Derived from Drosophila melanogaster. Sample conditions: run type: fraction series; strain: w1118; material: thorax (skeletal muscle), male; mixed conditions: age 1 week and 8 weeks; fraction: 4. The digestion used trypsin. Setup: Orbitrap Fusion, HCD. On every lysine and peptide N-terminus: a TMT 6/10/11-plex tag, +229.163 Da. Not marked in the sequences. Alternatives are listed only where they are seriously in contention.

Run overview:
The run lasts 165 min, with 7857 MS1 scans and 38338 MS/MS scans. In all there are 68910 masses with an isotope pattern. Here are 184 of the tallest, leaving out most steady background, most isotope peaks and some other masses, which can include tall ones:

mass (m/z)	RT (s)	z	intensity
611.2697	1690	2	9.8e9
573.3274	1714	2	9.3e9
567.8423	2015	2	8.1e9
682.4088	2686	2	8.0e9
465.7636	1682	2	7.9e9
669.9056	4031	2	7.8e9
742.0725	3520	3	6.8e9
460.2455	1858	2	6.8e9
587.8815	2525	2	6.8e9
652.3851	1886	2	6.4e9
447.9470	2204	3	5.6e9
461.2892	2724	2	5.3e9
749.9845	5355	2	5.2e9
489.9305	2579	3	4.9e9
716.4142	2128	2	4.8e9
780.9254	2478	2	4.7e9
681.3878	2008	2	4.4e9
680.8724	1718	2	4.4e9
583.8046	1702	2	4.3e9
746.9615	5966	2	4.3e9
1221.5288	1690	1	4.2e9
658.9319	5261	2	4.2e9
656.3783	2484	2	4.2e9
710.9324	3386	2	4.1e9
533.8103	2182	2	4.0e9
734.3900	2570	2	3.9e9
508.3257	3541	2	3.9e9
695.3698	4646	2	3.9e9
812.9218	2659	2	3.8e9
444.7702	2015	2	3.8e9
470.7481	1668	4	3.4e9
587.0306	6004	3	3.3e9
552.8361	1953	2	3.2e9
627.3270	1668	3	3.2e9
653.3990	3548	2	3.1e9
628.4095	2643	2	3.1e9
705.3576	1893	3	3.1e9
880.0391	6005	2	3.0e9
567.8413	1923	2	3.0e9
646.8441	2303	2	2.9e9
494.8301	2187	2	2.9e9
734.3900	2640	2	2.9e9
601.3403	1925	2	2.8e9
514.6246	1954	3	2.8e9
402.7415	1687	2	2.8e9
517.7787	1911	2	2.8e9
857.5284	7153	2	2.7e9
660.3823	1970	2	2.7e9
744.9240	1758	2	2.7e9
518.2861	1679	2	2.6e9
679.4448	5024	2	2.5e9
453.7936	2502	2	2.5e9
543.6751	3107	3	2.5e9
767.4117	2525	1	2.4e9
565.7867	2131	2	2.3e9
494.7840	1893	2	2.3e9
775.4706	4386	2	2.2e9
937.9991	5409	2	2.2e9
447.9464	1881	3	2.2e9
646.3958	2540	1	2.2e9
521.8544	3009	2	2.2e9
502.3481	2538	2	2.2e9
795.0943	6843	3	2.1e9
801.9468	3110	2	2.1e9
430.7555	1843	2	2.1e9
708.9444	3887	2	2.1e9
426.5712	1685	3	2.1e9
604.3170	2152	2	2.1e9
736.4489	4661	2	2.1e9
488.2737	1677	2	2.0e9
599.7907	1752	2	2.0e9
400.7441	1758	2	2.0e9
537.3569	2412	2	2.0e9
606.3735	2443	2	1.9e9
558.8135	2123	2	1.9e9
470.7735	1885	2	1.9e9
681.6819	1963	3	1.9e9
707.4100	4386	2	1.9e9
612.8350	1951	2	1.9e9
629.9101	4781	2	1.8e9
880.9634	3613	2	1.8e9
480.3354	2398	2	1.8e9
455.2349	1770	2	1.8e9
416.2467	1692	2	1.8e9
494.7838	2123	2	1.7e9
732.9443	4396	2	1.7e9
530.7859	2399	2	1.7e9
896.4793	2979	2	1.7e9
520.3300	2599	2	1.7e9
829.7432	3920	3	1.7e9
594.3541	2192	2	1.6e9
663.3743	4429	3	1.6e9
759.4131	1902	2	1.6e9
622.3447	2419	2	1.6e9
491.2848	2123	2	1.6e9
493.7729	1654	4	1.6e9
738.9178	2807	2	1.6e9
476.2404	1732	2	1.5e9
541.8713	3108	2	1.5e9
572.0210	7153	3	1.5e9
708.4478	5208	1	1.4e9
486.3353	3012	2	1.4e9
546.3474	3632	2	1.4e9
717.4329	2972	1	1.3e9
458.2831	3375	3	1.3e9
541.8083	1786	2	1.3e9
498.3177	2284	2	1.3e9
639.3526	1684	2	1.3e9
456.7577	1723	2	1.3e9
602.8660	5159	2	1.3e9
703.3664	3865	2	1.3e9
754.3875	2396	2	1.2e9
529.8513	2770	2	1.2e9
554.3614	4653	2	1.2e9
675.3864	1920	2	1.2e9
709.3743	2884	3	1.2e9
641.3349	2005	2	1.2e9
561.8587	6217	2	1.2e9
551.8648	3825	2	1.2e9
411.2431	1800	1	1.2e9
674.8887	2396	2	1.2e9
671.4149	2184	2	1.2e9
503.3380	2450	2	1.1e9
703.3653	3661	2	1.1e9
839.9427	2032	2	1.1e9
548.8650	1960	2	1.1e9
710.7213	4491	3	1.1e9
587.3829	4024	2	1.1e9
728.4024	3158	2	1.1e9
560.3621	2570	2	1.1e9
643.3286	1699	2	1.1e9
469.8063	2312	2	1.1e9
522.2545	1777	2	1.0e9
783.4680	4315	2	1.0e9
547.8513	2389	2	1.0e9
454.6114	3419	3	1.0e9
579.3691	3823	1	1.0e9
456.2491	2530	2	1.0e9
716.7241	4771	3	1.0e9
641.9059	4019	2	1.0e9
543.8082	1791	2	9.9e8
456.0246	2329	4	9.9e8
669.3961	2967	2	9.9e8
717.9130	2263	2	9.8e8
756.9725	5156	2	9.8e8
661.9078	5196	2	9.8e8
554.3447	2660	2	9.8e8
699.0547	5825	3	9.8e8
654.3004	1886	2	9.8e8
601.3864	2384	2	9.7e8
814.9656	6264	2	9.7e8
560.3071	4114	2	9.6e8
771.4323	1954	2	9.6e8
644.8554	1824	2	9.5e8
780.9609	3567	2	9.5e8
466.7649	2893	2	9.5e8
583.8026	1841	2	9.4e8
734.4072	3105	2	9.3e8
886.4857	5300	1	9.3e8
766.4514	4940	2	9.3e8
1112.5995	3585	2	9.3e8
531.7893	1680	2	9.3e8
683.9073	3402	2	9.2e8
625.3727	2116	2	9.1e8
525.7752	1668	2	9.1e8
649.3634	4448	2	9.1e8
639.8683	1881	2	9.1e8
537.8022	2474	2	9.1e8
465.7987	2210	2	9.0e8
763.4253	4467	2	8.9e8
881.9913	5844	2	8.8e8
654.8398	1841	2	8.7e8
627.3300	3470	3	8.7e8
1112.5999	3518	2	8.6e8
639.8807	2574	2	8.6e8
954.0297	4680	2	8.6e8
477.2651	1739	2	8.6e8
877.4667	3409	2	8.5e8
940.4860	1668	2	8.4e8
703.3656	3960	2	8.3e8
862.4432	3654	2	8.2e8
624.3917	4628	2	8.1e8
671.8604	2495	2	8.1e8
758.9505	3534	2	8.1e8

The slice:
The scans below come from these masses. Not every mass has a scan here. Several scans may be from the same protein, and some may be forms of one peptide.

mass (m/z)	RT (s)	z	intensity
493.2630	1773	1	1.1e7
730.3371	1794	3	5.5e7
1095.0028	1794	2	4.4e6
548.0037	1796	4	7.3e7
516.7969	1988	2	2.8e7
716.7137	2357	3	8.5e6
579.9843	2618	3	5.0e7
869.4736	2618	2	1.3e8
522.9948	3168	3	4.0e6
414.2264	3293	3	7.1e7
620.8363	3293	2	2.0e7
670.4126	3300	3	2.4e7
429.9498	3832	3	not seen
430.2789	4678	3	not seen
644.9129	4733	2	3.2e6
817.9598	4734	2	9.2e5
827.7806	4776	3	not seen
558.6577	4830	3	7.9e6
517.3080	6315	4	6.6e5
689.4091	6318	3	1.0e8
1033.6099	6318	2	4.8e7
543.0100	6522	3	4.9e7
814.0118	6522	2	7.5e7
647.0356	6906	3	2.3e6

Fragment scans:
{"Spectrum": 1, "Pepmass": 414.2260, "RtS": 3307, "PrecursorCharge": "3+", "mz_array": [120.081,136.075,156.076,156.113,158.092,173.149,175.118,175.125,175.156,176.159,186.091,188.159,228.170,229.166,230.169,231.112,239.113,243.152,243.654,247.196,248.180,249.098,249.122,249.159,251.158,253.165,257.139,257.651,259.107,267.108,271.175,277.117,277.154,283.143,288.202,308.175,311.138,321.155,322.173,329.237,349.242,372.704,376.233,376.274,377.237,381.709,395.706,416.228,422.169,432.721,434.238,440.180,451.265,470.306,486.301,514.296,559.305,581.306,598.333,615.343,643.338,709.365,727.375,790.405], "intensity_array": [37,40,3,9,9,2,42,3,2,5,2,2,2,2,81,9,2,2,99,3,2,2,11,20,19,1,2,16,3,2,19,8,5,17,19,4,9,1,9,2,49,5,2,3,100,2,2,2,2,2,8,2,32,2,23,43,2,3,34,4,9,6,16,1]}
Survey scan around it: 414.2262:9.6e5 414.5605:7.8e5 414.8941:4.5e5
Top candidate: FHEFYIR (confidence 0.99)
From: Glutathione synthetase (Gss2, Q86B44)
Peak identities: 120.081 is imm F, 136.075 is imm Y, 158.092 is y1-17, 175.118 is y1, 230.169 is cleaved tag, 239.113 is int(HE-28), 249.098 is int(HE-18), 249.122 is int(EF-28), 249.159 is int(YI-28), 257.651 is b2^2, 259.107 is int(EF-18), 267.108 is int(HE), 271.175 is y2-17, 277.117 is int(EF), 277.154 is int(YI), 283.143 is int(FY-28), 288.202 is y2, 311.138 is int(FY), 322.173 is b3^2, 349.242 is a1, 377.237 is b1, 395.706 is b4^2, 422.169 is int(EFY-18), 432.721 is y6^2, 434.238 is y3-17, 440.180 is int(EFY), 451.265 is y3, 486.301 is a2, 514.296 is b2, 581.306 is y4-17, 598.333 is y4, 615.343 is a3, 643.338 is b3, 709.365 is y5-18, 727.375 is y5, 790.405 is b4

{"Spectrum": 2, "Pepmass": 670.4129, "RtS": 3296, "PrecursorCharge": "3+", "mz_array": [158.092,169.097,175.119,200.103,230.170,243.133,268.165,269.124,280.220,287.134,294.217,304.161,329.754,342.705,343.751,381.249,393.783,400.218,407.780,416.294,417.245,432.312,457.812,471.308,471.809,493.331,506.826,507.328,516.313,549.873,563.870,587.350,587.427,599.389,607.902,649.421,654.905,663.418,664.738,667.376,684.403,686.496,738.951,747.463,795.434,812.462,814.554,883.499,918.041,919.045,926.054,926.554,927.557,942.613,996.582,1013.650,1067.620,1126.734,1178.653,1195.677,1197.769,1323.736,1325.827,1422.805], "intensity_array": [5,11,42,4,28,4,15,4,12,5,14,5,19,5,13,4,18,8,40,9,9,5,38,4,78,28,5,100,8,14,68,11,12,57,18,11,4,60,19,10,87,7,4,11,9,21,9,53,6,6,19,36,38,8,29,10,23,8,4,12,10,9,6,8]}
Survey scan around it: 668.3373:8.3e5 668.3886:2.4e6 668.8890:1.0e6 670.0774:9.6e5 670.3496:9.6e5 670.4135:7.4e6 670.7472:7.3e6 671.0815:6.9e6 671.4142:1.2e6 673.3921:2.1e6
Top candidate: KVQQALAQPAVLER (confidence 0.99)
From: Glutathione synthetase (Gss2, Q86B44)
Peak identities: 158.092 is y1-17, 169.097 is int(PA), 175.119 is y1, 200.103 is int(QA), 230.170 is cleaved tag, 243.133 is int(LE), 268.165 is int(PAV), 287.134 is y2-17, 294.217 is b1^2, 304.161 is y2, 342.705 is y6^2, 343.751 is b2^2, 381.249 is int(PAVL), 400.218 is y3-17, 407.780 is b3^2, 417.245 is y3, 471.809 is b4^2, 507.328 is b5^2, 516.313 is y4, 563.870 is b6^2, 587.350 is y5, 587.427 is b1, 599.389 is b7^2, 654.905 is b8-17^2, 663.418 is b8^2, 664.738 is p-17^3, 667.376 is y6-17, 684.403 is y6, 686.496 is b2, 738.951 is b10-17^2, 747.463 is b10^2, 795.434 is y7-17, 812.462 is y7, 814.554 is b3, 883.499 is y8, 942.613 is b4, 996.582 is y9, 1013.650 is b5, 1067.620 is y10, 1126.734 is b6, 1178.653 is y11-17, 1195.677 is y11, 1197.769 is b7, 1323.736 is y12, 1325.827 is b8, 1422.805 is y13

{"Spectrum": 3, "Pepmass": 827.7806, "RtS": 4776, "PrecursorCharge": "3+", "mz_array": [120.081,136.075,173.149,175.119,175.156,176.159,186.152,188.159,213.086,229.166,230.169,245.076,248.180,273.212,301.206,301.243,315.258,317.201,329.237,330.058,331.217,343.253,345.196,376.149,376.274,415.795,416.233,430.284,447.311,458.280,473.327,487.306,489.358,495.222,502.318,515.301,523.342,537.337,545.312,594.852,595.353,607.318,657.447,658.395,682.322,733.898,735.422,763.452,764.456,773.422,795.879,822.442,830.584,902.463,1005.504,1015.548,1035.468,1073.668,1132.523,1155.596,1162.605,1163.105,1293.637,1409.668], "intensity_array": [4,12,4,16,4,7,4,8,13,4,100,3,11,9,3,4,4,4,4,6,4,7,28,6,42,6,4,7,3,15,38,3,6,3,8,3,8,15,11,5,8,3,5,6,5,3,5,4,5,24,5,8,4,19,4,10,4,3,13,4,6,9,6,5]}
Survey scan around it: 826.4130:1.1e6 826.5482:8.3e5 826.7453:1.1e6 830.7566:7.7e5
Top candidate: DISLDEIYDDNEKPK (confidence 0.99)
From: Rho GTPase-activating protein 190 (RhoGAPp190, Q9VX32)
Peak identities: 136.075 is imm Y, 230.169 is cleaved tag, 245.076 is int(DE), 317.201 is a1, 345.196 is b1, 376.274 is y1, 415.795 is y3^2, 430.284 is a2, 458.280 is b2, 473.327 is y2, 487.306 is int(EK), 537.337 is y5^2, 545.312 is b3, 594.852 is y6^2, 658.395 is b4, 733.898 is y8^2, 773.422 is b5, 830.584 is y3, 902.463 is b6, 1015.548 is b7, 1073.668 is y5, 1293.637 is b9

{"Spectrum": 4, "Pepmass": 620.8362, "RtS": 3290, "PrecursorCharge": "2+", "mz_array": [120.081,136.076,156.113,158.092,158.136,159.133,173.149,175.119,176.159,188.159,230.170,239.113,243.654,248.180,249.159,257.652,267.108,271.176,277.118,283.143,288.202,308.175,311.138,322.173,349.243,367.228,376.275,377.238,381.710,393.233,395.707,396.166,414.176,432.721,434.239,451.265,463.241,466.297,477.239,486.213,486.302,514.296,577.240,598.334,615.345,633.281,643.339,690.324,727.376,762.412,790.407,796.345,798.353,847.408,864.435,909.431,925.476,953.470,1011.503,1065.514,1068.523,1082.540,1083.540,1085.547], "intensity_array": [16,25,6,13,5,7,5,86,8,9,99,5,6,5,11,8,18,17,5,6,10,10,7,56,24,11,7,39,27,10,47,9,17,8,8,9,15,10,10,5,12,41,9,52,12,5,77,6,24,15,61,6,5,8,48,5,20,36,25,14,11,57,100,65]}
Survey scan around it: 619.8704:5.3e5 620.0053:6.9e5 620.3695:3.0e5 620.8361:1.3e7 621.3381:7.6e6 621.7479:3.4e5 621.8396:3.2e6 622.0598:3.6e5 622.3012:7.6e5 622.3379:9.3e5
Same neutral mass as scan 1, in a different charge state and at about the same time. The peaks in common include that scan's b4, b4^2, y1, y2, y3, y4, y5 and y6^2.
Top candidate: FHEFYIR (confidence 0.99)
From: Glutathione synthetase (Gss2, Q86B44)
Peak identities: 120.081 is imm F, 136.076 is imm Y, 158.092 is y1-17, 175.119 is y1, 230.170 is cleaved tag, 239.113 is int(HE-28), 267.108 is int(HE), 271.176 is y2-17, 277.118 is int(EF), 283.143 is int(FY-28), 288.202 is y2, 311.138 is int(FY), 349.243 is a1, 377.238 is b1, 395.707 is b4^2, 396.166 is int(HEF-18), 414.176 is int(HEF), 432.721 is y6^2, 434.239 is y3-17, 451.265 is y3, 477.239 is b5^2, 486.302 is a2, 514.296 is b2, 577.240 is int(HEFY), 598.334 is y4, 615.345 is a3, 643.339 is b3, 727.376 is y5, 762.412 is a4, 790.407 is b4, 847.408 is y6-17, 864.435 is y6, 925.476 is a5, 953.470 is b5

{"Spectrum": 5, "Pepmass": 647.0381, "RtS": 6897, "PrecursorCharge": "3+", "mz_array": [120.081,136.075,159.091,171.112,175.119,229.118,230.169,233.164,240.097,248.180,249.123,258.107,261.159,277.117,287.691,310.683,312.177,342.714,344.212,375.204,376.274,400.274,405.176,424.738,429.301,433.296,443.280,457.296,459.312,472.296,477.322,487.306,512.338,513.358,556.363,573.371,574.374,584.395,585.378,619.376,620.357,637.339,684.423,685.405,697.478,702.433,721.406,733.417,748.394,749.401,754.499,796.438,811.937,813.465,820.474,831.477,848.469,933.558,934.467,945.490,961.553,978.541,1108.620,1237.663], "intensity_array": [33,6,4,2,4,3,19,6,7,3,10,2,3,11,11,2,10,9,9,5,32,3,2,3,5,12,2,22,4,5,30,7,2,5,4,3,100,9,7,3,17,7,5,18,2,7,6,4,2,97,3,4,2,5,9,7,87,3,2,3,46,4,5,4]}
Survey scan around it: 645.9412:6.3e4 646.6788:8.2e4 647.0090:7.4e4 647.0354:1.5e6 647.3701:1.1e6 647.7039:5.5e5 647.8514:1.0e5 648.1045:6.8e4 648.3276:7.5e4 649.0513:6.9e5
Top candidate: NIYEVLFEQPTK (confidence 0.99)
From: GH11223p (Dmel\CG33120, Q9VJ41)
Peak identities: 120.081 is imm F, 136.075 is imm Y, 229.118 is int(EV), 230.169 is cleaved tag, 233.164 is int(LF-28), 240.097 is int(EQ-18), 249.123 is int(FE-28), 258.107 is int(EQ), 261.159 is int(LF), 277.117 is int(FE), 287.691 is y3^2, 342.714 is y4-18^2, 344.212 is b1, 376.274 is y1, 405.176 is int(FEQ), 429.301 is a2, 457.296 is b2, 459.312 is y2-18, 477.322 is y2, 556.363 is y3-18, 574.374 is y3, 620.357 is b3, 684.423 is y4-18, 685.405 is y4-17, 702.433 is y4, 721.406 is a4, 749.401 is b4, 813.465 is y5-18, 820.474 is a5, 831.477 is y5, 848.469 is b5, 933.558 is a6, 961.553 is b6, 978.541 is y6, 1108.620 is b7, 1237.663 is b8

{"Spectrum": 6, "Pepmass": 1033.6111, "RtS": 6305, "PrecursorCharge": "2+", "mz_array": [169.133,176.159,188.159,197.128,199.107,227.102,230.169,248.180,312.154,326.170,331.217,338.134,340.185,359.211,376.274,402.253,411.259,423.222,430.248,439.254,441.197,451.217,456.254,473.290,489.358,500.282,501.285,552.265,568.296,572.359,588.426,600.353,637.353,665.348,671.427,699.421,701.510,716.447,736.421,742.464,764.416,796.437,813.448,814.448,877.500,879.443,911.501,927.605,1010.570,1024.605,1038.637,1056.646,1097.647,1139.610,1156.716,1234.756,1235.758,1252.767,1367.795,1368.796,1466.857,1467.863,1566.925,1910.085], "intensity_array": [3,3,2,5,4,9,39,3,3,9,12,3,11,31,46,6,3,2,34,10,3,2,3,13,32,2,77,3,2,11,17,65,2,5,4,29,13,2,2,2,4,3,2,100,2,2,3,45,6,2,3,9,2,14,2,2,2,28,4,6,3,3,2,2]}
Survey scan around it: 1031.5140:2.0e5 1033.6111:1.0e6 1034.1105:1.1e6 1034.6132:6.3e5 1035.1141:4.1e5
Top candidate: EAAVVDPVEPELVIK (confidence 0.99)
From: hydroxyacylglutathione hydrolase (CG4365-RC, H1UUD4)
Peak identities: 169.133 is int(PV-28), 197.128 is int(PV), 199.107 is int(EP-28), 227.102 is int(EP), 230.169 is cleaved tag, 312.154 is int(VDP), 326.170 is int(PVE), 331.217 is a1, 340.185 is int(PEL), 359.211 is b1, 376.274 is y1, 402.253 is a2, 423.222 is int(PVEP), 430.248 is b2, 439.254 is int(PELV), 441.197 is int(DPVE), 473.290 is a3, 489.358 is y2, 501.285 is b3, 552.265 is int(PVEPE), 572.359 is a4, 588.426 is y3, 600.353 is b4, 665.348 is int(PVEPEL), 671.427 is a5, 699.421 is b5, 701.510 is y4, 796.437 is b6-18, 814.448 is b6, 911.501 is b7, 927.605 is y6, 1010.570 is b8, 1024.605 is p-18^2, 1038.637 is y7-18, 1056.646 is y7, 1139.610 is b9, 1234.756 is y9-18, 1235.758 is y9-18+i, 1252.767 is y9, 1367.795 is y10, 1368.796 is y10+i, 1466.857 is y11, 1467.863 is y11+i

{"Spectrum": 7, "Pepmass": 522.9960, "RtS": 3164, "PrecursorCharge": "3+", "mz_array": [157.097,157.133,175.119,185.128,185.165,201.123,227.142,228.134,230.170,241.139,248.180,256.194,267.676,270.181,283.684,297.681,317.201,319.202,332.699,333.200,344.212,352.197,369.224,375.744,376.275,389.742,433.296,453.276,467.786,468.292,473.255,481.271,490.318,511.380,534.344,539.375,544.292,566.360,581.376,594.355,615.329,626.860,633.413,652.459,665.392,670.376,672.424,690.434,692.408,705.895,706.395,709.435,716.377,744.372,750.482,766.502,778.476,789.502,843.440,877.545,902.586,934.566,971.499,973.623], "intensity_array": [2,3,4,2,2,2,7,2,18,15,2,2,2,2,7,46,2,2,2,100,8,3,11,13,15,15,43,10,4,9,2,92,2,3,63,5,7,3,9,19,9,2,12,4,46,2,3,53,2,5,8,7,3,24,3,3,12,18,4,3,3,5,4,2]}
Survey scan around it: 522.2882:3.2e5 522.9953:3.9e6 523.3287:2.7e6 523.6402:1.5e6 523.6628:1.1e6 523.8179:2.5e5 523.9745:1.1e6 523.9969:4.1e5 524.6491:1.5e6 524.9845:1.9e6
Top candidate: NHIAIVGVTGK (confidence 0.99)
From: Transcription elongation factor SPT5 (Spt5, Q9V460)
Peak identities: 157.097 is int(VG), 157.133 is int(IA-28), 185.128 is int(IA), 201.123 is int(VT), 230.170 is cleaved tag, 241.139 is b2^2, 267.676 is y3^2, 270.181 is int(IVG), 297.681 is b3^2, 333.200 is b4^2, 344.212 is b1, 376.275 is y1, 389.742 is b5^2, 433.296 is y2, 453.276 is a2, 467.786 is b7^2, 481.271 is b2, 534.344 is y3, 566.360 is a3, 594.355 is b3, 633.413 is y4, 665.392 is b4, 672.424 is y5-18, 690.434 is y5, 750.482 is a5, 778.476 is b5, 789.502 is y6, 877.545 is b6, 902.586 is y7, 934.566 is b7, 973.623 is y8

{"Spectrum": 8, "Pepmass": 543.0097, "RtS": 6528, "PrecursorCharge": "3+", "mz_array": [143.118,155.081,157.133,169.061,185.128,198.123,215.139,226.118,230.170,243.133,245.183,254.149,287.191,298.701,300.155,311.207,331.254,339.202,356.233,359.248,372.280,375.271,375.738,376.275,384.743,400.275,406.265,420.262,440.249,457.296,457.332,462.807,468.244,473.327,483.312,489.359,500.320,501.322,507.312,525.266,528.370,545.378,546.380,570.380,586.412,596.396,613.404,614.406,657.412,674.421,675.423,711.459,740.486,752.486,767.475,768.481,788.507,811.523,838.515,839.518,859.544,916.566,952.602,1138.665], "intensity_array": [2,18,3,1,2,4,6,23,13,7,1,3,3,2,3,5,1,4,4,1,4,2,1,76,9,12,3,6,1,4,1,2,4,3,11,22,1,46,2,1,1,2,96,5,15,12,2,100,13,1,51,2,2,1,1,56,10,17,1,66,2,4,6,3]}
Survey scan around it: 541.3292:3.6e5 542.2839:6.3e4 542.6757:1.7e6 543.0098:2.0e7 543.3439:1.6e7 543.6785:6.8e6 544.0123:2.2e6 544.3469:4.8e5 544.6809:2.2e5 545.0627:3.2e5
Top candidate: GITLPGALEGIK (confidence 0.99)
From: Transporter (CG1732, Q6NND1)
Peak identities: 155.081 is int(PG), 157.133 is int(AL-28), 185.128 is int(AL), 215.139 is int(IT), 226.118 is int(PGA), 230.170 is cleaved tag, 243.133 is int(LE), 245.183 is y2^2, 287.191 is b1, 300.155 is int(LEG), 339.202 is int(LPGA), 359.248 is y1-17, 372.280 is a2, 376.275 is y1, 400.275 is b2, 468.244 is int(PGALE), 473.327 is a3, 483.312 is b3-18, 489.359 is y2, 501.322 is b3, 507.312 is y8^2, 525.266 is int(PGALEG), 528.370 is y3-18, 546.380 is y3, 586.412 is a4, 596.396 is b4-18, 614.406 is b4, 657.412 is y4-18, 675.423 is y4, 711.459 is b5, 740.486 is a6, 768.481 is b6, 788.507 is y5, 811.523 is a7, 839.518 is b7, 859.544 is y6, 916.566 is y7, 952.602 is b8, 1138.665 is b10

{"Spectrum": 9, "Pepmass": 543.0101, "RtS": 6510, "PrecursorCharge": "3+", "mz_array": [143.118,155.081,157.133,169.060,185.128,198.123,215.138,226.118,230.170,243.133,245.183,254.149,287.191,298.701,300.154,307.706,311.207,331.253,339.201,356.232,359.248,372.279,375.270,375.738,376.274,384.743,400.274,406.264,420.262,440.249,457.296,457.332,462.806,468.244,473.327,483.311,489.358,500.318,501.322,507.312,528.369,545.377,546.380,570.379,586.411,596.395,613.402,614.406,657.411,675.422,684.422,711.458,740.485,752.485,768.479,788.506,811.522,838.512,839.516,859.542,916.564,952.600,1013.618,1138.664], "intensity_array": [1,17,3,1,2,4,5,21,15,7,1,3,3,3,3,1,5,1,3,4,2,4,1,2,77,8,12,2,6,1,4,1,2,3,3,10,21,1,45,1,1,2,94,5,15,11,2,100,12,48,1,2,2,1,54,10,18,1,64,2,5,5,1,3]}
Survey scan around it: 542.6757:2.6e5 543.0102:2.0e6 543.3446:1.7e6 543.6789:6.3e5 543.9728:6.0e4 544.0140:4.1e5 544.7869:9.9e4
Same precursor as scan 8 and at about the same time. The peaks in common include that scan's y2, y2^2, y3, y4, y5, y6, y7 and y8^2.
Top candidate: GITLPGALEGIK (confidence 0.99)
From: Transporter (CG1732, Q6NND1)
Peak identities: 155.081 is int(PG), 157.133 is int(AL-28), 185.128 is int(AL), 215.138 is int(IT), 226.118 is int(PGA), 230.170 is cleaved tag, 243.133 is int(LE), 245.183 is y2^2, 287.191 is b1, 300.154 is int(LEG), 339.201 is int(LPGA), 359.248 is y1-17, 372.279 is a2, 376.274 is y1, 400.274 is b2, 468.244 is int(PGALE), 473.327 is a3, 483.311 is b3-18, 489.358 is y2, 501.322 is b3, 507.312 is y8^2, 528.369 is y3-18, 546.380 is y3, 586.411 is a4, 596.395 is b4-18, 614.406 is b4, 657.411 is y4-18, 675.422 is y4, 711.458 is b5, 740.485 is a6, 768.479 is b6, 788.506 is y5, 811.522 is a7, 839.516 is b7, 859.542 is y6, 916.564 is y7, 952.600 is b8, 1013.618 is y8, 1138.664 is b10

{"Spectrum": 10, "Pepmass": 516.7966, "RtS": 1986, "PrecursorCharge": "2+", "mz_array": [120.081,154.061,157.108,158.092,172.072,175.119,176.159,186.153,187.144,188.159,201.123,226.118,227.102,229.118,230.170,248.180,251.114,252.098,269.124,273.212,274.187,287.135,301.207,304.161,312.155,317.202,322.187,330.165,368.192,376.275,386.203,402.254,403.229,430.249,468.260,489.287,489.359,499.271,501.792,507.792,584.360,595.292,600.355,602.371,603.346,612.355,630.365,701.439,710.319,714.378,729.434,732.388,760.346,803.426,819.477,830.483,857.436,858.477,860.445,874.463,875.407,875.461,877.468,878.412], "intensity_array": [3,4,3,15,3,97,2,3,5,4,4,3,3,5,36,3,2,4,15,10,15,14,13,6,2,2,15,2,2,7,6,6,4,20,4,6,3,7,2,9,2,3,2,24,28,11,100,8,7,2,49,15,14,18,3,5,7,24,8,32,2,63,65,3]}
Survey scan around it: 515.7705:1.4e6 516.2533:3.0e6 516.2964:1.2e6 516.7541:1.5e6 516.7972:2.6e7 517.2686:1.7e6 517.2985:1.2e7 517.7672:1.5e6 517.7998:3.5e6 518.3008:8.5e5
Top candidate: AESLVER (confidence 0.65)
From: RH63159p (CG2082-RB, F2FBA4), if the peptide is right
Peak identities: 157.108 is y1-18, 158.092 is y1-17, 175.119 is y1, 201.123 is int(SL), 229.118 is int(VE), 230.170 is cleaved tag, 273.212 is a1, 287.135 is y2-17, 301.207 is b1, 304.161 is y2, 312.155 is int(ESL-18), 330.165 is int(ESL), 386.203 is y3-17, 402.254 is a2, 403.229 is y3, 430.249 is b2, 489.287 is a3, 499.271 is b3-18, 507.792 is p-18^2, 602.371 is a4, 603.346 is y5, 612.355 is b4-18, 630.365 is b4, 701.439 is a5, 714.378 is y6-18, 729.434 is b5, 732.388 is y6, 830.483 is a6, 858.477 is b6

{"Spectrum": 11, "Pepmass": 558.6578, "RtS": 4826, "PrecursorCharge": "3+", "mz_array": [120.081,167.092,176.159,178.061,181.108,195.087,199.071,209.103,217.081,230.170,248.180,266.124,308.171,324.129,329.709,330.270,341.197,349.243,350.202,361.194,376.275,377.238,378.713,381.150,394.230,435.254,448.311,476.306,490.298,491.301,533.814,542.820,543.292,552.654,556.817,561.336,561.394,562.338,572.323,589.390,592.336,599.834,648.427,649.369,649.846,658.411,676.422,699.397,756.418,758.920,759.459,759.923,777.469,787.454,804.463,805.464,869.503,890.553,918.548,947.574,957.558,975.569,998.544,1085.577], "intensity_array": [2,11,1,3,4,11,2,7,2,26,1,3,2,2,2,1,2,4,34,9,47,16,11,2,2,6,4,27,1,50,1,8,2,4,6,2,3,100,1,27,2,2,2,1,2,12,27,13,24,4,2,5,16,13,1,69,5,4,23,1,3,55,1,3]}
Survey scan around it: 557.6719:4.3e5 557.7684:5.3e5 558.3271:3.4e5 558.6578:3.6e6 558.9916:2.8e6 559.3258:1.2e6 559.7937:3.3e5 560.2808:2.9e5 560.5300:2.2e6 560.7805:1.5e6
Top candidate: FVLSELGHADK (confidence 0.99)
From: Glutathione synthetase (Gss2, Q86B44)
Peak identities: 120.081 is imm F, 167.092 is int(GH-28), 181.108 is int(HA-28), 195.087 is int(GH), 199.071 is int(SE-18), 209.103 is int(HA), 217.081 is int(SE), 230.170 is cleaved tag, 266.124 is int(GHA), 308.171 is int(LGH), 324.129 is int(HAD), 341.197 is y4-18^2, 349.243 is a1, 350.202 is y4^2, 376.275 is y1, 377.238 is b1, 378.713 is y5^2, 381.150 is int(GHAD), 435.254 is y6^2, 448.311 is a2, 476.306 is b2, 491.301 is y2, 543.292 is y8^2, 552.654 is p-18^3, 556.817 is b8^2, 561.394 is a3, 562.338 is y3, 589.390 is b3, 592.336 is b9^2, 599.834 is y9^2, 648.427 is a4, 649.369 is y10^2, 649.846 is b10^2, 658.411 is b4-18, 676.422 is b4, 699.397 is y4, 756.418 is y5, 777.469 is a5, 787.454 is b5-18, 805.464 is b5, 869.503 is y6, 890.553 is a6, 918.548 is b6, 947.574 is a7, 957.558 is b7-18, 975.569 is b7, 998.544 is y7, 1085.577 is y8

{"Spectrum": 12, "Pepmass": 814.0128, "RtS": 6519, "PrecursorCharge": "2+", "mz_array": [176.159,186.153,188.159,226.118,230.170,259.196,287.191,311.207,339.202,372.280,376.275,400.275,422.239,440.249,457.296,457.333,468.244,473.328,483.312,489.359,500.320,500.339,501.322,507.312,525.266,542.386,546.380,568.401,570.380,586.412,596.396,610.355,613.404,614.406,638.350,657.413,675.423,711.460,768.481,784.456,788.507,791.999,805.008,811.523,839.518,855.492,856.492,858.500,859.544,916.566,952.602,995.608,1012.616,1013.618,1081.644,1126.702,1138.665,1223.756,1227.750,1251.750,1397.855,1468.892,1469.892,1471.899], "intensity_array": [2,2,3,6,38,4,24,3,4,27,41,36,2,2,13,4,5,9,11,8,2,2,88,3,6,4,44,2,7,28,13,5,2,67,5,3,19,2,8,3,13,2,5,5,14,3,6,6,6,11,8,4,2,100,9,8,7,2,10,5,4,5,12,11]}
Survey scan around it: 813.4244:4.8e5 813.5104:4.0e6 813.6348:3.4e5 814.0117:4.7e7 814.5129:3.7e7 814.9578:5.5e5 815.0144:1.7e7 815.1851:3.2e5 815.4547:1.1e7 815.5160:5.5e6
Same neutral mass as scan 9, at another charge and at about the same time. The peaks in common include scan 9's y2, y3, y4, y5, y6, y7, y8 and y8^2.
Top candidate: GITLPGALEGIK (confidence 0.99)
From: Transporter (CG1732, Q6NND1)
Peak identities: 226.118 is int(PGA), 230.170 is cleaved tag, 259.196 is a1, 287.191 is b1, 339.202 is int(LPGA), 372.280 is a2, 376.275 is y1, 400.275 is b2, 468.244 is int(PGALE), 473.328 is a3, 483.312 is b3-18, 489.359 is y2, 501.322 is b3, 507.312 is y8^2, 525.266 is int(PGALEG), 546.380 is y3, 586.412 is a4, 596.396 is b4-18, 614.406 is b4, 657.413 is y4-18, 675.423 is y4, 711.460 is b5, 768.481 is b6, 788.507 is y5, 805.008 is p-18^2, 811.523 is a7, 839.518 is b7, 859.544 is y6, 916.566 is y7, 952.602 is b8, 995.608 is y8-18, 1013.618 is y8, 1081.644 is b9, 1126.702 is y9, 1138.665 is b10, 1223.756 is a11, 1227.750 is y10, 1251.750 is b11

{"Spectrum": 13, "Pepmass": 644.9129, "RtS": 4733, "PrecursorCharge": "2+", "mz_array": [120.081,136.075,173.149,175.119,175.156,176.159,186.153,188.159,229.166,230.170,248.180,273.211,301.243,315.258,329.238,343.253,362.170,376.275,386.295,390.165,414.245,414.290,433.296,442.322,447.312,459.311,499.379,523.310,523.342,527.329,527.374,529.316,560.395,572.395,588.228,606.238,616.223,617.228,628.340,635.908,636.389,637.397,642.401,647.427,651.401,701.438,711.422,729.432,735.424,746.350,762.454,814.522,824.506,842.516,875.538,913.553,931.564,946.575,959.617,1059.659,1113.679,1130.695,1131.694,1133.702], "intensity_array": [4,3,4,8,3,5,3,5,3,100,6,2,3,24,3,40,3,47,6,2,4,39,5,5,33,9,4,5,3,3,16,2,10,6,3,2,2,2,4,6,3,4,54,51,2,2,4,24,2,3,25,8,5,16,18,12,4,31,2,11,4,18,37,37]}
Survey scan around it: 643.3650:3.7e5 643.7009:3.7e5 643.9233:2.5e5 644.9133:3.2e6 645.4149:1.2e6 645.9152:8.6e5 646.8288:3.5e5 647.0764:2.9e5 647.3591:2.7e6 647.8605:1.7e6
Top candidate: LALDSIAK (confidence 0.99)
From: Small ribosomal subunit protein eS1 (RpS3A, P55830)
Peak identities: 230.170 is cleaved tag, 315.258 is a1, 343.253 is b1, 376.275 is y1, 386.295 is a2, 414.290 is b2, 447.312 is y2, 499.379 is a3, 527.374 is b3, 560.395 is y3, 635.908 is p-18^2, 642.401 is b4, 647.427 is y4, 701.438 is a5, 711.422 is b5-18, 729.432 is b5, 762.454 is y5, 814.522 is a6, 824.506 is b6-18, 842.516 is b6, 875.538 is y6, 913.553 is b7, 946.575 is y7

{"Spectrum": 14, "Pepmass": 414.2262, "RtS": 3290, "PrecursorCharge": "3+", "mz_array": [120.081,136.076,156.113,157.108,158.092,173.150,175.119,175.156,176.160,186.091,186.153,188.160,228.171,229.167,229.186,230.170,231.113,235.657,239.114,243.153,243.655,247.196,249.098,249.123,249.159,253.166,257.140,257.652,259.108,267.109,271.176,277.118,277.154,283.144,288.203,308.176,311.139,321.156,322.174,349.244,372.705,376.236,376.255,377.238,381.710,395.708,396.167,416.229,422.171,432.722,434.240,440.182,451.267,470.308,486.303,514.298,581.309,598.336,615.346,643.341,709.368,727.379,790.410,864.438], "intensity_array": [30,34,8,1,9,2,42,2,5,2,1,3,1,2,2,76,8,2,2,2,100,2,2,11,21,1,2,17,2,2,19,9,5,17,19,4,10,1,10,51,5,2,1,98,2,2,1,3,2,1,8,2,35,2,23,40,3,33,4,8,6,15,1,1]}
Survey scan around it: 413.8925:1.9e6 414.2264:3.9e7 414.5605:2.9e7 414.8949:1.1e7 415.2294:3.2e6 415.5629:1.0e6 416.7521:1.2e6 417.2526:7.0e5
Same precursor as scan 1 and at about the same time. Shared peaks include that scan's b4, b4^2, y1, y2, y3, y4, y5 and y6^2.
Top candidate: FHEFYIR (confidence 0.99)
From: Glutathione synthetase (Gss2, Q86B44)
Peak identities: 120.081 is imm F, 136.076 is imm Y, 157.108 is y1-18, 158.092 is y1-17, 175.119 is y1, 230.170 is cleaved tag, 239.114 is int(HE-28), 249.098 is int(HE-18), 249.123 is int(EF-28), 249.159 is int(YI-28), 257.652 is b2^2, 259.108 is int(EF-18), 267.109 is int(HE), 271.176 is y2-17, 277.118 is int(EF), 277.154 is int(YI), 283.144 is int(FY-28), 288.203 is y2, 311.139 is int(FY), 322.174 is b3^2, 349.244 is a1, 377.238 is b1, 395.708 is b4^2, 422.171 is int(EFY-18), 432.722 is y6^2, 434.240 is y3-17, 440.182 is int(EFY), 451.267 is y3, 486.303 is a2, 514.298 is b2, 581.309 is y4-17, 598.336 is y4, 615.346 is a3, 643.341 is b3, 709.368 is y5-18, 727.379 is y5, 790.410 is b4, 864.438 is y6

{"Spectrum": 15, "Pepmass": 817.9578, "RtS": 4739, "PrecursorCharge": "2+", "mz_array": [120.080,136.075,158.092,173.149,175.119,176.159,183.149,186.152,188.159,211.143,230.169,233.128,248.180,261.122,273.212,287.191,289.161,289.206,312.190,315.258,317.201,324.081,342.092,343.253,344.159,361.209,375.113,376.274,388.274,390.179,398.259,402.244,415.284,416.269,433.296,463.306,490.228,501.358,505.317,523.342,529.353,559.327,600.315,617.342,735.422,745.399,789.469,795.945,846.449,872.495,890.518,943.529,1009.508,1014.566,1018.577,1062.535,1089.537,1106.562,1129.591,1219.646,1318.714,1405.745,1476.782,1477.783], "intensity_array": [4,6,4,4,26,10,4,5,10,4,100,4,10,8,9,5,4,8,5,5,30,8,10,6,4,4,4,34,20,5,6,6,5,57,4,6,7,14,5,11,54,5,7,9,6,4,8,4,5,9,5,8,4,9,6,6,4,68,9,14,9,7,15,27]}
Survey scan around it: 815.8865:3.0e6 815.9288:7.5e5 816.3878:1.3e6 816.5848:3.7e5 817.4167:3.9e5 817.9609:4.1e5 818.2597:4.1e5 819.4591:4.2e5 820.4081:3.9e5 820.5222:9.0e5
Top candidate: SVIPYTQPITMR (confidence 0.99)
From: N-alpha-acetyltransferase 20 (Naa20A, M9PI14)
Peak identities: 136.075 is imm Y, 158.092 is y1-17, 175.119 is y1, 183.149 is int(IP-28), 211.143 is int(IP), 230.169 is cleaved tag, 233.128 is int(PY-28), 261.122 is int(PY), 289.206 is a1, 312.190 is int(PIT), 317.201 is b1, 388.274 is a2, 390.179 is y3-17, 398.259 is b2-18, 416.269 is b2, 490.228 is int(PYTQ), 501.358 is a3, 529.353 is b3, 600.315 is y5-17, 617.342 is y5, 745.399 is y6, 789.469 is b5, 846.449 is y7, 890.518 is b6, 1009.508 is y8, 1018.577 is b7, 1089.537 is y9-17, 1106.562 is y9, 1219.646 is y10, 1318.714 is y11

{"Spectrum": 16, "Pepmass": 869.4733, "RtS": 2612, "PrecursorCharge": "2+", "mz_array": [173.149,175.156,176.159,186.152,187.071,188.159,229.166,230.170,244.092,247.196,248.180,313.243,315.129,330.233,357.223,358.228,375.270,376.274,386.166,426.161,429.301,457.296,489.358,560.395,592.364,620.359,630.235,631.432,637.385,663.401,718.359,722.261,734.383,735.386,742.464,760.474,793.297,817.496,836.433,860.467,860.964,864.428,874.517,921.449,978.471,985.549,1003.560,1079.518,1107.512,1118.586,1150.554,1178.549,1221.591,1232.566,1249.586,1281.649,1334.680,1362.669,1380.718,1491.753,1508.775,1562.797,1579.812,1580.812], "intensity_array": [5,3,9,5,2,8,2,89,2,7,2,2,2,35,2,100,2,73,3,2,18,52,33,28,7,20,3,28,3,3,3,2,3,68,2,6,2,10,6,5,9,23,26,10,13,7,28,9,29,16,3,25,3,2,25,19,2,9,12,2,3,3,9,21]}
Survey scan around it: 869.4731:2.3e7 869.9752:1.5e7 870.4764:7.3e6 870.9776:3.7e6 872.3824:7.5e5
Top candidate: QVYDEGGEAAIK (confidence 0.99)
From: DnaJ-like-2, isoform A (Droj2, Q9VFV9)
Peak identities: 187.071 is int(EG), 230.170 is cleaved tag, 244.092 is int(EGG), 315.129 is int(GGEA), 330.233 is a1, 358.228 is b1, 376.274 is y1, 429.301 is a2, 457.296 is b2, 489.358 is y2, 560.395 is y3, 592.364 is a3, 620.359 is b3, 631.432 is y4, 718.359 is b4-17, 735.386 is b4, 742.464 is y5-18, 760.474 is y5, 817.496 is y6, 836.433 is a5, 860.467 is p-18^2, 860.964 is p-17^2, 864.428 is b5, 874.517 is y7, 921.449 is b6, 978.471 is b7, 985.549 is y8-18, 1003.560 is y8, 1079.518 is a8, 1107.512 is b8, 1118.586 is y9, 1150.554 is a9, 1178.549 is b9, 1221.591 is a10, 1232.566 is b10-17, 1249.586 is b10, 1281.649 is y10, 1334.680 is a11, 1362.669 is b11, 1380.718 is y11

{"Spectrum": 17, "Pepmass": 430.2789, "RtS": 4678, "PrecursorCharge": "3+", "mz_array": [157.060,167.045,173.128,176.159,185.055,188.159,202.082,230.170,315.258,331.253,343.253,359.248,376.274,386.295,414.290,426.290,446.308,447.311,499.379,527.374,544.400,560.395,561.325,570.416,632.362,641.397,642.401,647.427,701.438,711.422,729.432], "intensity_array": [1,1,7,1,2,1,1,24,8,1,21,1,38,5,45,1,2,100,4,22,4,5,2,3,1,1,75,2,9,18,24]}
Same neutral mass as scan 13, in a different charge state. Shared peaks include that scan's b2, b3, b4, b5, y1, y2, y3 and y4.
Top candidate: LALDSIAK (confidence 0.99)
From: Small ribosomal subunit protein eS1 (RpS3A, P55830)
Peak identities: 230.170 is cleaved tag, 315.258 is a1, 343.253 is b1, 359.248 is y1-17, 376.274 is y1, 386.295 is a2, 414.290 is b2, 447.311 is y2, 499.379 is a3, 527.374 is b3, 560.395 is y3, 642.401 is b4, 647.427 is y4, 701.438 is a5, 711.422 is b5-18, 729.432 is b5

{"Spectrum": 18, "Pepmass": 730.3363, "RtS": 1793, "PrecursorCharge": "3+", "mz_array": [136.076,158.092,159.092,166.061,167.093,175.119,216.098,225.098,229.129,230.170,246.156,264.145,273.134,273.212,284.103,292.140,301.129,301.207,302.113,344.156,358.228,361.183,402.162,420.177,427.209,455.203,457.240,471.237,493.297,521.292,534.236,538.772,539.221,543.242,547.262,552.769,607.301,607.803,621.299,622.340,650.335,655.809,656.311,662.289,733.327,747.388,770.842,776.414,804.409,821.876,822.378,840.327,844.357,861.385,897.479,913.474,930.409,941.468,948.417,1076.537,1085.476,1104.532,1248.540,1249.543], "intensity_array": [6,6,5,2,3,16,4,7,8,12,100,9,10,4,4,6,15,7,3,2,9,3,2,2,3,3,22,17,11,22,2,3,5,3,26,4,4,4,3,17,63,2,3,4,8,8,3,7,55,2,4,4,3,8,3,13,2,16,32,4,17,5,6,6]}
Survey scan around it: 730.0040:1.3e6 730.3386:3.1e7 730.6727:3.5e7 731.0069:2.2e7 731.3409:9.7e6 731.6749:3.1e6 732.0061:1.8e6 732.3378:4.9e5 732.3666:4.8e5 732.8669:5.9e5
Top candidate: AGYEPGHYHSQADWDAR (confidence 0.99)
From: Glutathione synthetase (Gss2, Q86B44)
Peak identities: 136.076 is imm Y, 158.092 is y1-17, 159.092 is imm W, 175.119 is y1, 216.098 is int(SQ), 225.098 is int(HS), 229.129 is y2-17, 230.170 is cleaved tag, 246.156 is y2, 273.134 is int(HY-28), 273.212 is a1, 292.140 is int(PGH), 301.129 is int(HY), 301.207 is b1, 302.113 is int(DW), 344.156 is y3-17, 358.228 is b2, 361.183 is y3, 402.162 is int(SQAD), 455.203 is int(PGHY), 471.237 is b7^2, 493.297 is a3, 521.292 is b3, 534.236 is y9-18^2, 543.242 is y9^2, 547.262 is y4, 552.769 is b8^2, 621.299 is b9^2, 622.340 is a4, 650.335 is b4, 655.809 is b10-18^2, 656.311 is b10-18^2+i, 662.289 is y5, 733.327 is y6, 747.388 is b5, 776.414 is a6, 804.409 is b6, 821.876 is b13^2, 822.378 is b13^2+i, 844.357 is y7-17, 861.385 is y7, 913.474 is a7, 930.409 is y8-18, 941.468 is b7, 948.417 is y8, 1076.537 is a8, 1085.476 is y9, 1104.532 is b8, 1248.540 is y10, 1249.543 is y10+i

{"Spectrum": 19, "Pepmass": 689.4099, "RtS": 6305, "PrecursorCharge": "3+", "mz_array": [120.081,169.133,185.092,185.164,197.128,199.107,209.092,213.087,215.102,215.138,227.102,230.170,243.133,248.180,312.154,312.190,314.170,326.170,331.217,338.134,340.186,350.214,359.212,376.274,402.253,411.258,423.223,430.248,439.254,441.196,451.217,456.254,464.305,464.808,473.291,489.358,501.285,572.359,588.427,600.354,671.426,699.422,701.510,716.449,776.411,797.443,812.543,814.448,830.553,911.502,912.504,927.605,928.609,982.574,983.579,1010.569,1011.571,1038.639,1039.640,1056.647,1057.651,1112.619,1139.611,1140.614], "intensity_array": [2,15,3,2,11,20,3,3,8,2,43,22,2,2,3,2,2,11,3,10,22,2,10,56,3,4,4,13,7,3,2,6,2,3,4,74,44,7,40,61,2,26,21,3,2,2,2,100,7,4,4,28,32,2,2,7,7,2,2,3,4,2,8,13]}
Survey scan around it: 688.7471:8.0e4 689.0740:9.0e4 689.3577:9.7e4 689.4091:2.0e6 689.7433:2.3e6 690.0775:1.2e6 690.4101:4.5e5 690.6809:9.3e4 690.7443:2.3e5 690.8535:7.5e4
Same neutral mass as scan 6, at another charge and at about the same time. Recurring here: that scan's b8, b9, y1, y2, y3, y4, y6 and y7.
Top candidate: EAAVVDPVEPELVIK (confidence 0.99)
From: hydroxyacylglutathione hydrolase (CG4365-RC, H1UUD4)
Peak identities: 169.133 is int(PV-28), 185.092 is int(DP-28), 197.128 is int(PV), 199.107 is int(EP-28), 209.092 is int(EP-18), 213.087 is int(DP), 215.102 is int(VD), 215.138 is int(EL-28), 227.102 is int(EP), 230.170 is cleaved tag, 243.133 is int(EL), 312.154 is int(VDP), 314.170 is int(VVD), 326.170 is int(PVE), 331.217 is a1, 340.186 is int(PEL), 359.212 is b1, 376.274 is y1, 402.253 is a2, 423.223 is int(PVEP), 430.248 is b2, 439.254 is int(PELV), 441.196 is int(DPVE), 464.305 is y6^2, 473.291 is a3, 489.358 is y2, 501.285 is b3, 572.359 is a4, 588.427 is y3, 600.354 is b4, 671.426 is a5, 699.422 is b5, 701.510 is y4, 812.543 is y5-18, 814.448 is b6, 830.553 is y5, 911.502 is b7, 912.504 is b7+i, 927.605 is y6, 928.609 is y6+i, 982.574 is a8, 983.579 is a8+i, 1010.569 is b8, 1011.571 is b8+i, 1038.639 is y7-18, 1039.640 is y7-18+i, 1056.647 is y7, 1057.651 is y7+i, 1139.611 is b9

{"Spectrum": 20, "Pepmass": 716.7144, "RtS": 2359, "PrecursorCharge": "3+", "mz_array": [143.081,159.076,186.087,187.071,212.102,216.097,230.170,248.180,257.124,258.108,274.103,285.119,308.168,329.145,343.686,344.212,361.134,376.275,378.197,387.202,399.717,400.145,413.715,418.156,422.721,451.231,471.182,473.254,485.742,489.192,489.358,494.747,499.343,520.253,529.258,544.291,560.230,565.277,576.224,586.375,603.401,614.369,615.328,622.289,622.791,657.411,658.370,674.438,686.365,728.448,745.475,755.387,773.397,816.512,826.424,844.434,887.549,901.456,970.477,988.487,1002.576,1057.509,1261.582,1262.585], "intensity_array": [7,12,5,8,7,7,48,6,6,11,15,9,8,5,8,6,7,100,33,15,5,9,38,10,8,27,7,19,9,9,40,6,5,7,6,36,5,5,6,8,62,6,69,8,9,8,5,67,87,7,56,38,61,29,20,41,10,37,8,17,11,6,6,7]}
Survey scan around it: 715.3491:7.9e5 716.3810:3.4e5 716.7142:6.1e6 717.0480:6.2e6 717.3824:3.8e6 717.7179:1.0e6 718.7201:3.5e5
Top candidate: NEAAASAGSSADAAAANIK (confidence 0.99)
From: BcDNA.LD23634 (BcDNA.LD23634, Q9V3Y5)
Peak identities: 143.081 is int(AA), 159.076 is int(AS), 186.087 is int(AN), 187.071 is int(AD), 216.097 is int(SAG), 230.170 is cleaved tag, 257.124 is int(AAN), 258.108 is int(ADA), 274.103 is int(SAD), 329.145 is int(ADAA), 344.212 is b1, 361.134 is int(SSAD), 376.275 is y1, 473.254 is b2, 489.358 is y2, 544.291 is b3, 586.375 is y3-17, 603.401 is y3, 615.328 is b4, 657.411 is y4-17, 658.370 is a5, 674.438 is y4, 686.365 is b5, 728.448 is y5-17, 745.475 is y5, 755.387 is b6-18, 773.397 is b6, 816.512 is y6, 826.424 is b7-18, 844.434 is b7, 887.549 is y7, 901.456 is b8, 970.477 is b9-18, 988.487 is b9, 1002.576 is y8, 1057.509 is b10-18, 1261.582 is b12, 1262.585 is b12+i

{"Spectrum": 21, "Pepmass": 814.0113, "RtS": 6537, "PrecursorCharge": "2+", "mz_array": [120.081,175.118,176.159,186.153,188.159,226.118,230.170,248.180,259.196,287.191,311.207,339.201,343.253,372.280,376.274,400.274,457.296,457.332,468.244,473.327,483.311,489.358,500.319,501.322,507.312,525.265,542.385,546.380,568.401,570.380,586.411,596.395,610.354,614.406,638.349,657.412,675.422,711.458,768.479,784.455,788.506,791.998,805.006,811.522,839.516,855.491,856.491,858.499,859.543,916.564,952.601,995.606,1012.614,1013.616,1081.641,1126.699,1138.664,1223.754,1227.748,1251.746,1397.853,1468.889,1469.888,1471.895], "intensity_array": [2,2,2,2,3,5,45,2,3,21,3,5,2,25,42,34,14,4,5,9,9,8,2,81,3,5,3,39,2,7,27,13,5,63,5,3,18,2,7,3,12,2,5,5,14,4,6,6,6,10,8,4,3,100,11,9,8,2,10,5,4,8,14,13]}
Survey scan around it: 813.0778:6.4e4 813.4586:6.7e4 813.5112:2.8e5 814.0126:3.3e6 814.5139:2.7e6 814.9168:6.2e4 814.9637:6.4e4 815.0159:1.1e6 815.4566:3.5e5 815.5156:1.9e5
Same neutral mass as scan 9, at another charge and at about the same time. Recurring here: that scan's y2, y3, y4, y5, y6, y7, y8 and y8^2.
Top candidate: GITLPGALEGIK (confidence 0.99)
From: Transporter (CG1732, Q6NND1)
Peak identities: 226.118 is int(PGA), 230.170 is cleaved tag, 259.196 is a1, 287.191 is b1, 339.201 is int(LPGA), 372.280 is a2, 376.274 is y1, 400.274 is b2, 468.244 is int(PGALE), 473.327 is a3, 483.311 is b3-18, 489.358 is y2, 501.322 is b3, 507.312 is y8^2, 525.265 is int(PGALEG), 546.380 is y3, 586.411 is a4, 596.395 is b4-18, 614.406 is b4, 657.412 is y4-18, 675.422 is y4, 711.458 is b5, 768.479 is b6, 788.506 is y5, 805.006 is p-18^2, 811.522 is a7, 839.516 is b7, 859.543 is y6, 916.564 is y7, 952.601 is b8, 995.606 is y8-18, 1013.616 is y8, 1081.641 is b9, 1126.699 is y9, 1138.664 is b10, 1223.754 is a11, 1227.748 is y10, 1251.746 is b11

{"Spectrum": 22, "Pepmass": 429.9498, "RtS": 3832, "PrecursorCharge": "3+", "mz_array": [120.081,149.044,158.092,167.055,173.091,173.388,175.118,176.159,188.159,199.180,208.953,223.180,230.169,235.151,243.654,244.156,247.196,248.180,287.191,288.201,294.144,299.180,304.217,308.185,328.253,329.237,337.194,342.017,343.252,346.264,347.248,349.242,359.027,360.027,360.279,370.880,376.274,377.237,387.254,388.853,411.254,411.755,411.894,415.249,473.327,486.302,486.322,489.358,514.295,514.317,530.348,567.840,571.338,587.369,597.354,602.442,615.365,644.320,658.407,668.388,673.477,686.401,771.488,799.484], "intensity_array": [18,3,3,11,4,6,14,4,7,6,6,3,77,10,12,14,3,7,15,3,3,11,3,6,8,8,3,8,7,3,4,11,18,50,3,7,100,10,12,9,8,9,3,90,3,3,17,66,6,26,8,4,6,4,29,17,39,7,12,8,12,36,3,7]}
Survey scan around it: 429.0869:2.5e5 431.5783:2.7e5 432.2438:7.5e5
Top candidate: GQVTALIK (confidence 0.99)
From: Chitinase-like protein Idgf3 (Idgf3, Q8MLZ7)
Peak identities: 173.091 is int(TA), 230.169 is cleaved tag, 287.191 is b1, 376.274 is y1, 387.254 is a2, 415.249 is b2, 486.322 is a3, 489.358 is y2, 514.317 is b3, 587.369 is a4, 597.354 is b4-18, 602.442 is y3, 615.365 is b4, 658.407 is a5, 668.388 is b5-18, 673.477 is y4, 686.401 is b5, 771.488 is a6, 799.484 is b6

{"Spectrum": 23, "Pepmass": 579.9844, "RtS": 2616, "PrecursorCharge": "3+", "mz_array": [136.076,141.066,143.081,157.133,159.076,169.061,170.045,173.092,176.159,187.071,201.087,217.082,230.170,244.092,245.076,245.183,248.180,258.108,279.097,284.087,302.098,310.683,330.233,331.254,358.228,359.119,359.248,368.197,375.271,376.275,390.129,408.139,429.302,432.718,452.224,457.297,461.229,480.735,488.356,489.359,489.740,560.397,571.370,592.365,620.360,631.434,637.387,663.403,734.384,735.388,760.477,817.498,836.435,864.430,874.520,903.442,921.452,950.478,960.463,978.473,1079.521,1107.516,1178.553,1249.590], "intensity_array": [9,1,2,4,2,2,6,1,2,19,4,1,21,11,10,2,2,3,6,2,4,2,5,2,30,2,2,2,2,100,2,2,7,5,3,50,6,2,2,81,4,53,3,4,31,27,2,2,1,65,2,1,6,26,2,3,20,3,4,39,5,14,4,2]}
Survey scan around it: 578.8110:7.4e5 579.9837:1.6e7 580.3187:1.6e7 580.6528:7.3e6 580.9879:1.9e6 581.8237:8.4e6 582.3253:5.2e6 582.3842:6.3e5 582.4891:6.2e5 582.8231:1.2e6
Same neutral mass as scan 16, at another charge and at about the same time. The peaks in common include scan 16's b10, y1, y2, y3, y4, y5, y6 and y7.
Top candidate: QVYDEGGEAAIK (confidence 0.99)
From: DnaJ-like-2, isoform A (Droj2, Q9VFV9)
Peak identities: 136.076 is imm Y, 143.081 is int(AA), 159.076 is int(EG-28), 169.061 is int(EG-18), 173.092 is int(EA-28), 187.071 is int(EG), 201.087 is int(EA), 217.082 is int(DE-28), 230.170 is cleaved tag, 244.092 is int(EGG), 245.076 is int(DE), 245.183 is y2^2, 258.108 is int(GEA), 279.097 is int(YD), 284.087 is int(DEG-18), 302.098 is int(DEG), 330.233 is a1, 358.228 is b1, 359.119 is int(DEGG), 359.248 is y1-17, 376.275 is y1, 390.129 is int(YDE-18), 408.139 is int(YDE), 429.302 is a2, 457.297 is b2, 489.359 is y2, 560.397 is y3, 592.365 is a3, 620.360 is b3, 631.434 is y4, 735.388 is b4, 760.477 is y5, 817.498 is y6, 836.435 is a5, 864.430 is b5, 874.520 is y7, 903.442 is b6-18, 921.452 is b6, 950.478 is a7, 960.463 is b7-18, 978.473 is b7, 1079.521 is a8, 1107.516 is b8, 1178.553 is b9, 1249.590 is b10

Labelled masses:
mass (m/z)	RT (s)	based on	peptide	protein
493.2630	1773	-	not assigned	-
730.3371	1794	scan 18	AGYEPGHYHSQADWDAR	Gss2
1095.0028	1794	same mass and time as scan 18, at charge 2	AGYEPGHYHSQADWDAR	Gss2
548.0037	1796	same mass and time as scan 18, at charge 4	AGYEPGHYHSQADWDAR	Gss2
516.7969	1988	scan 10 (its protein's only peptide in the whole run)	AESLVER (uncertain)	RH63159p (F2FBA4), if the peptide is right (rests on one peptide)
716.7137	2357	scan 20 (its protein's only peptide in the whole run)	NEAAASAGSSADAAAANIK	BcDNA.LD23634 (Q9V3Y5) (rests on one peptide)
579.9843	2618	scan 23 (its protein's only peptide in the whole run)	QVYDEGGEAAIK	Droj2 (rests on one peptide)
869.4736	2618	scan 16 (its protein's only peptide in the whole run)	QVYDEGGEAAIK	Droj2 (rests on one peptide)
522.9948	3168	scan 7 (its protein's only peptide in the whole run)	NHIAIVGVTGK	Spt5 (rests on one peptide)
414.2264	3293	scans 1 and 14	FHEFYIR	Gss2
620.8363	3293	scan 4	FHEFYIR	Gss2
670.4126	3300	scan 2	KVQQALAQPAVLER	Gss2
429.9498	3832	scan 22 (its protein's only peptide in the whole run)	GQVTALIK	Idgf3 (rests on one peptide)
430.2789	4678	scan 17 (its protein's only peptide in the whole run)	LALDSIAK	RpS3A (rests on one peptide)
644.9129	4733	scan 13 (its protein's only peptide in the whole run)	LALDSIAK	RpS3A (rests on one peptide)
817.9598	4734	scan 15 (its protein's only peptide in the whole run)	SVIPYTQPITMR	Naa20A (rests on one peptide)
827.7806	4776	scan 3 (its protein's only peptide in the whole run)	DISLDEIYDDNEKPK	RhoGAPp190 (rests on one peptide)
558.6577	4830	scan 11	FVLSELGHADK	Gss2
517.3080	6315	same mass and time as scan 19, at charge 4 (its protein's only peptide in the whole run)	EAAVVDPVEPELVIK	hydroxyacylglutathione hydrolase (H1UUD4) (rests on one peptide)
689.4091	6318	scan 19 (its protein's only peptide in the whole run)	EAAVVDPVEPELVIK	hydroxyacylglutathione hydrolase (H1UUD4) (rests on one peptide)
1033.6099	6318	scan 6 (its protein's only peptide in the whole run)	EAAVVDPVEPELVIK	hydroxyacylglutathione hydrolase (H1UUD4) (rests on one peptide)
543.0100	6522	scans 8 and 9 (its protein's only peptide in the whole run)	GITLPGALEGIK	Transporter (Q6NND1) (rests on one peptide)
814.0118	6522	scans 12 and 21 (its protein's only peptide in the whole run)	GITLPGALEGIK	Transporter (Q6NND1) (rests on one peptide)
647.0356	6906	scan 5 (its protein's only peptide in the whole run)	NIYEVLFEQPTK	GH11223p (Q9VJ41) (rests on one peptide)

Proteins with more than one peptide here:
- Scans 1, 2, 4, 11, 14 and 18: 4 peptides of Glutathione synthetase (Gss2, Q86B44). These scans cover residues 241-251, 298-304, 346-362 and 385-398 of its 562 residues.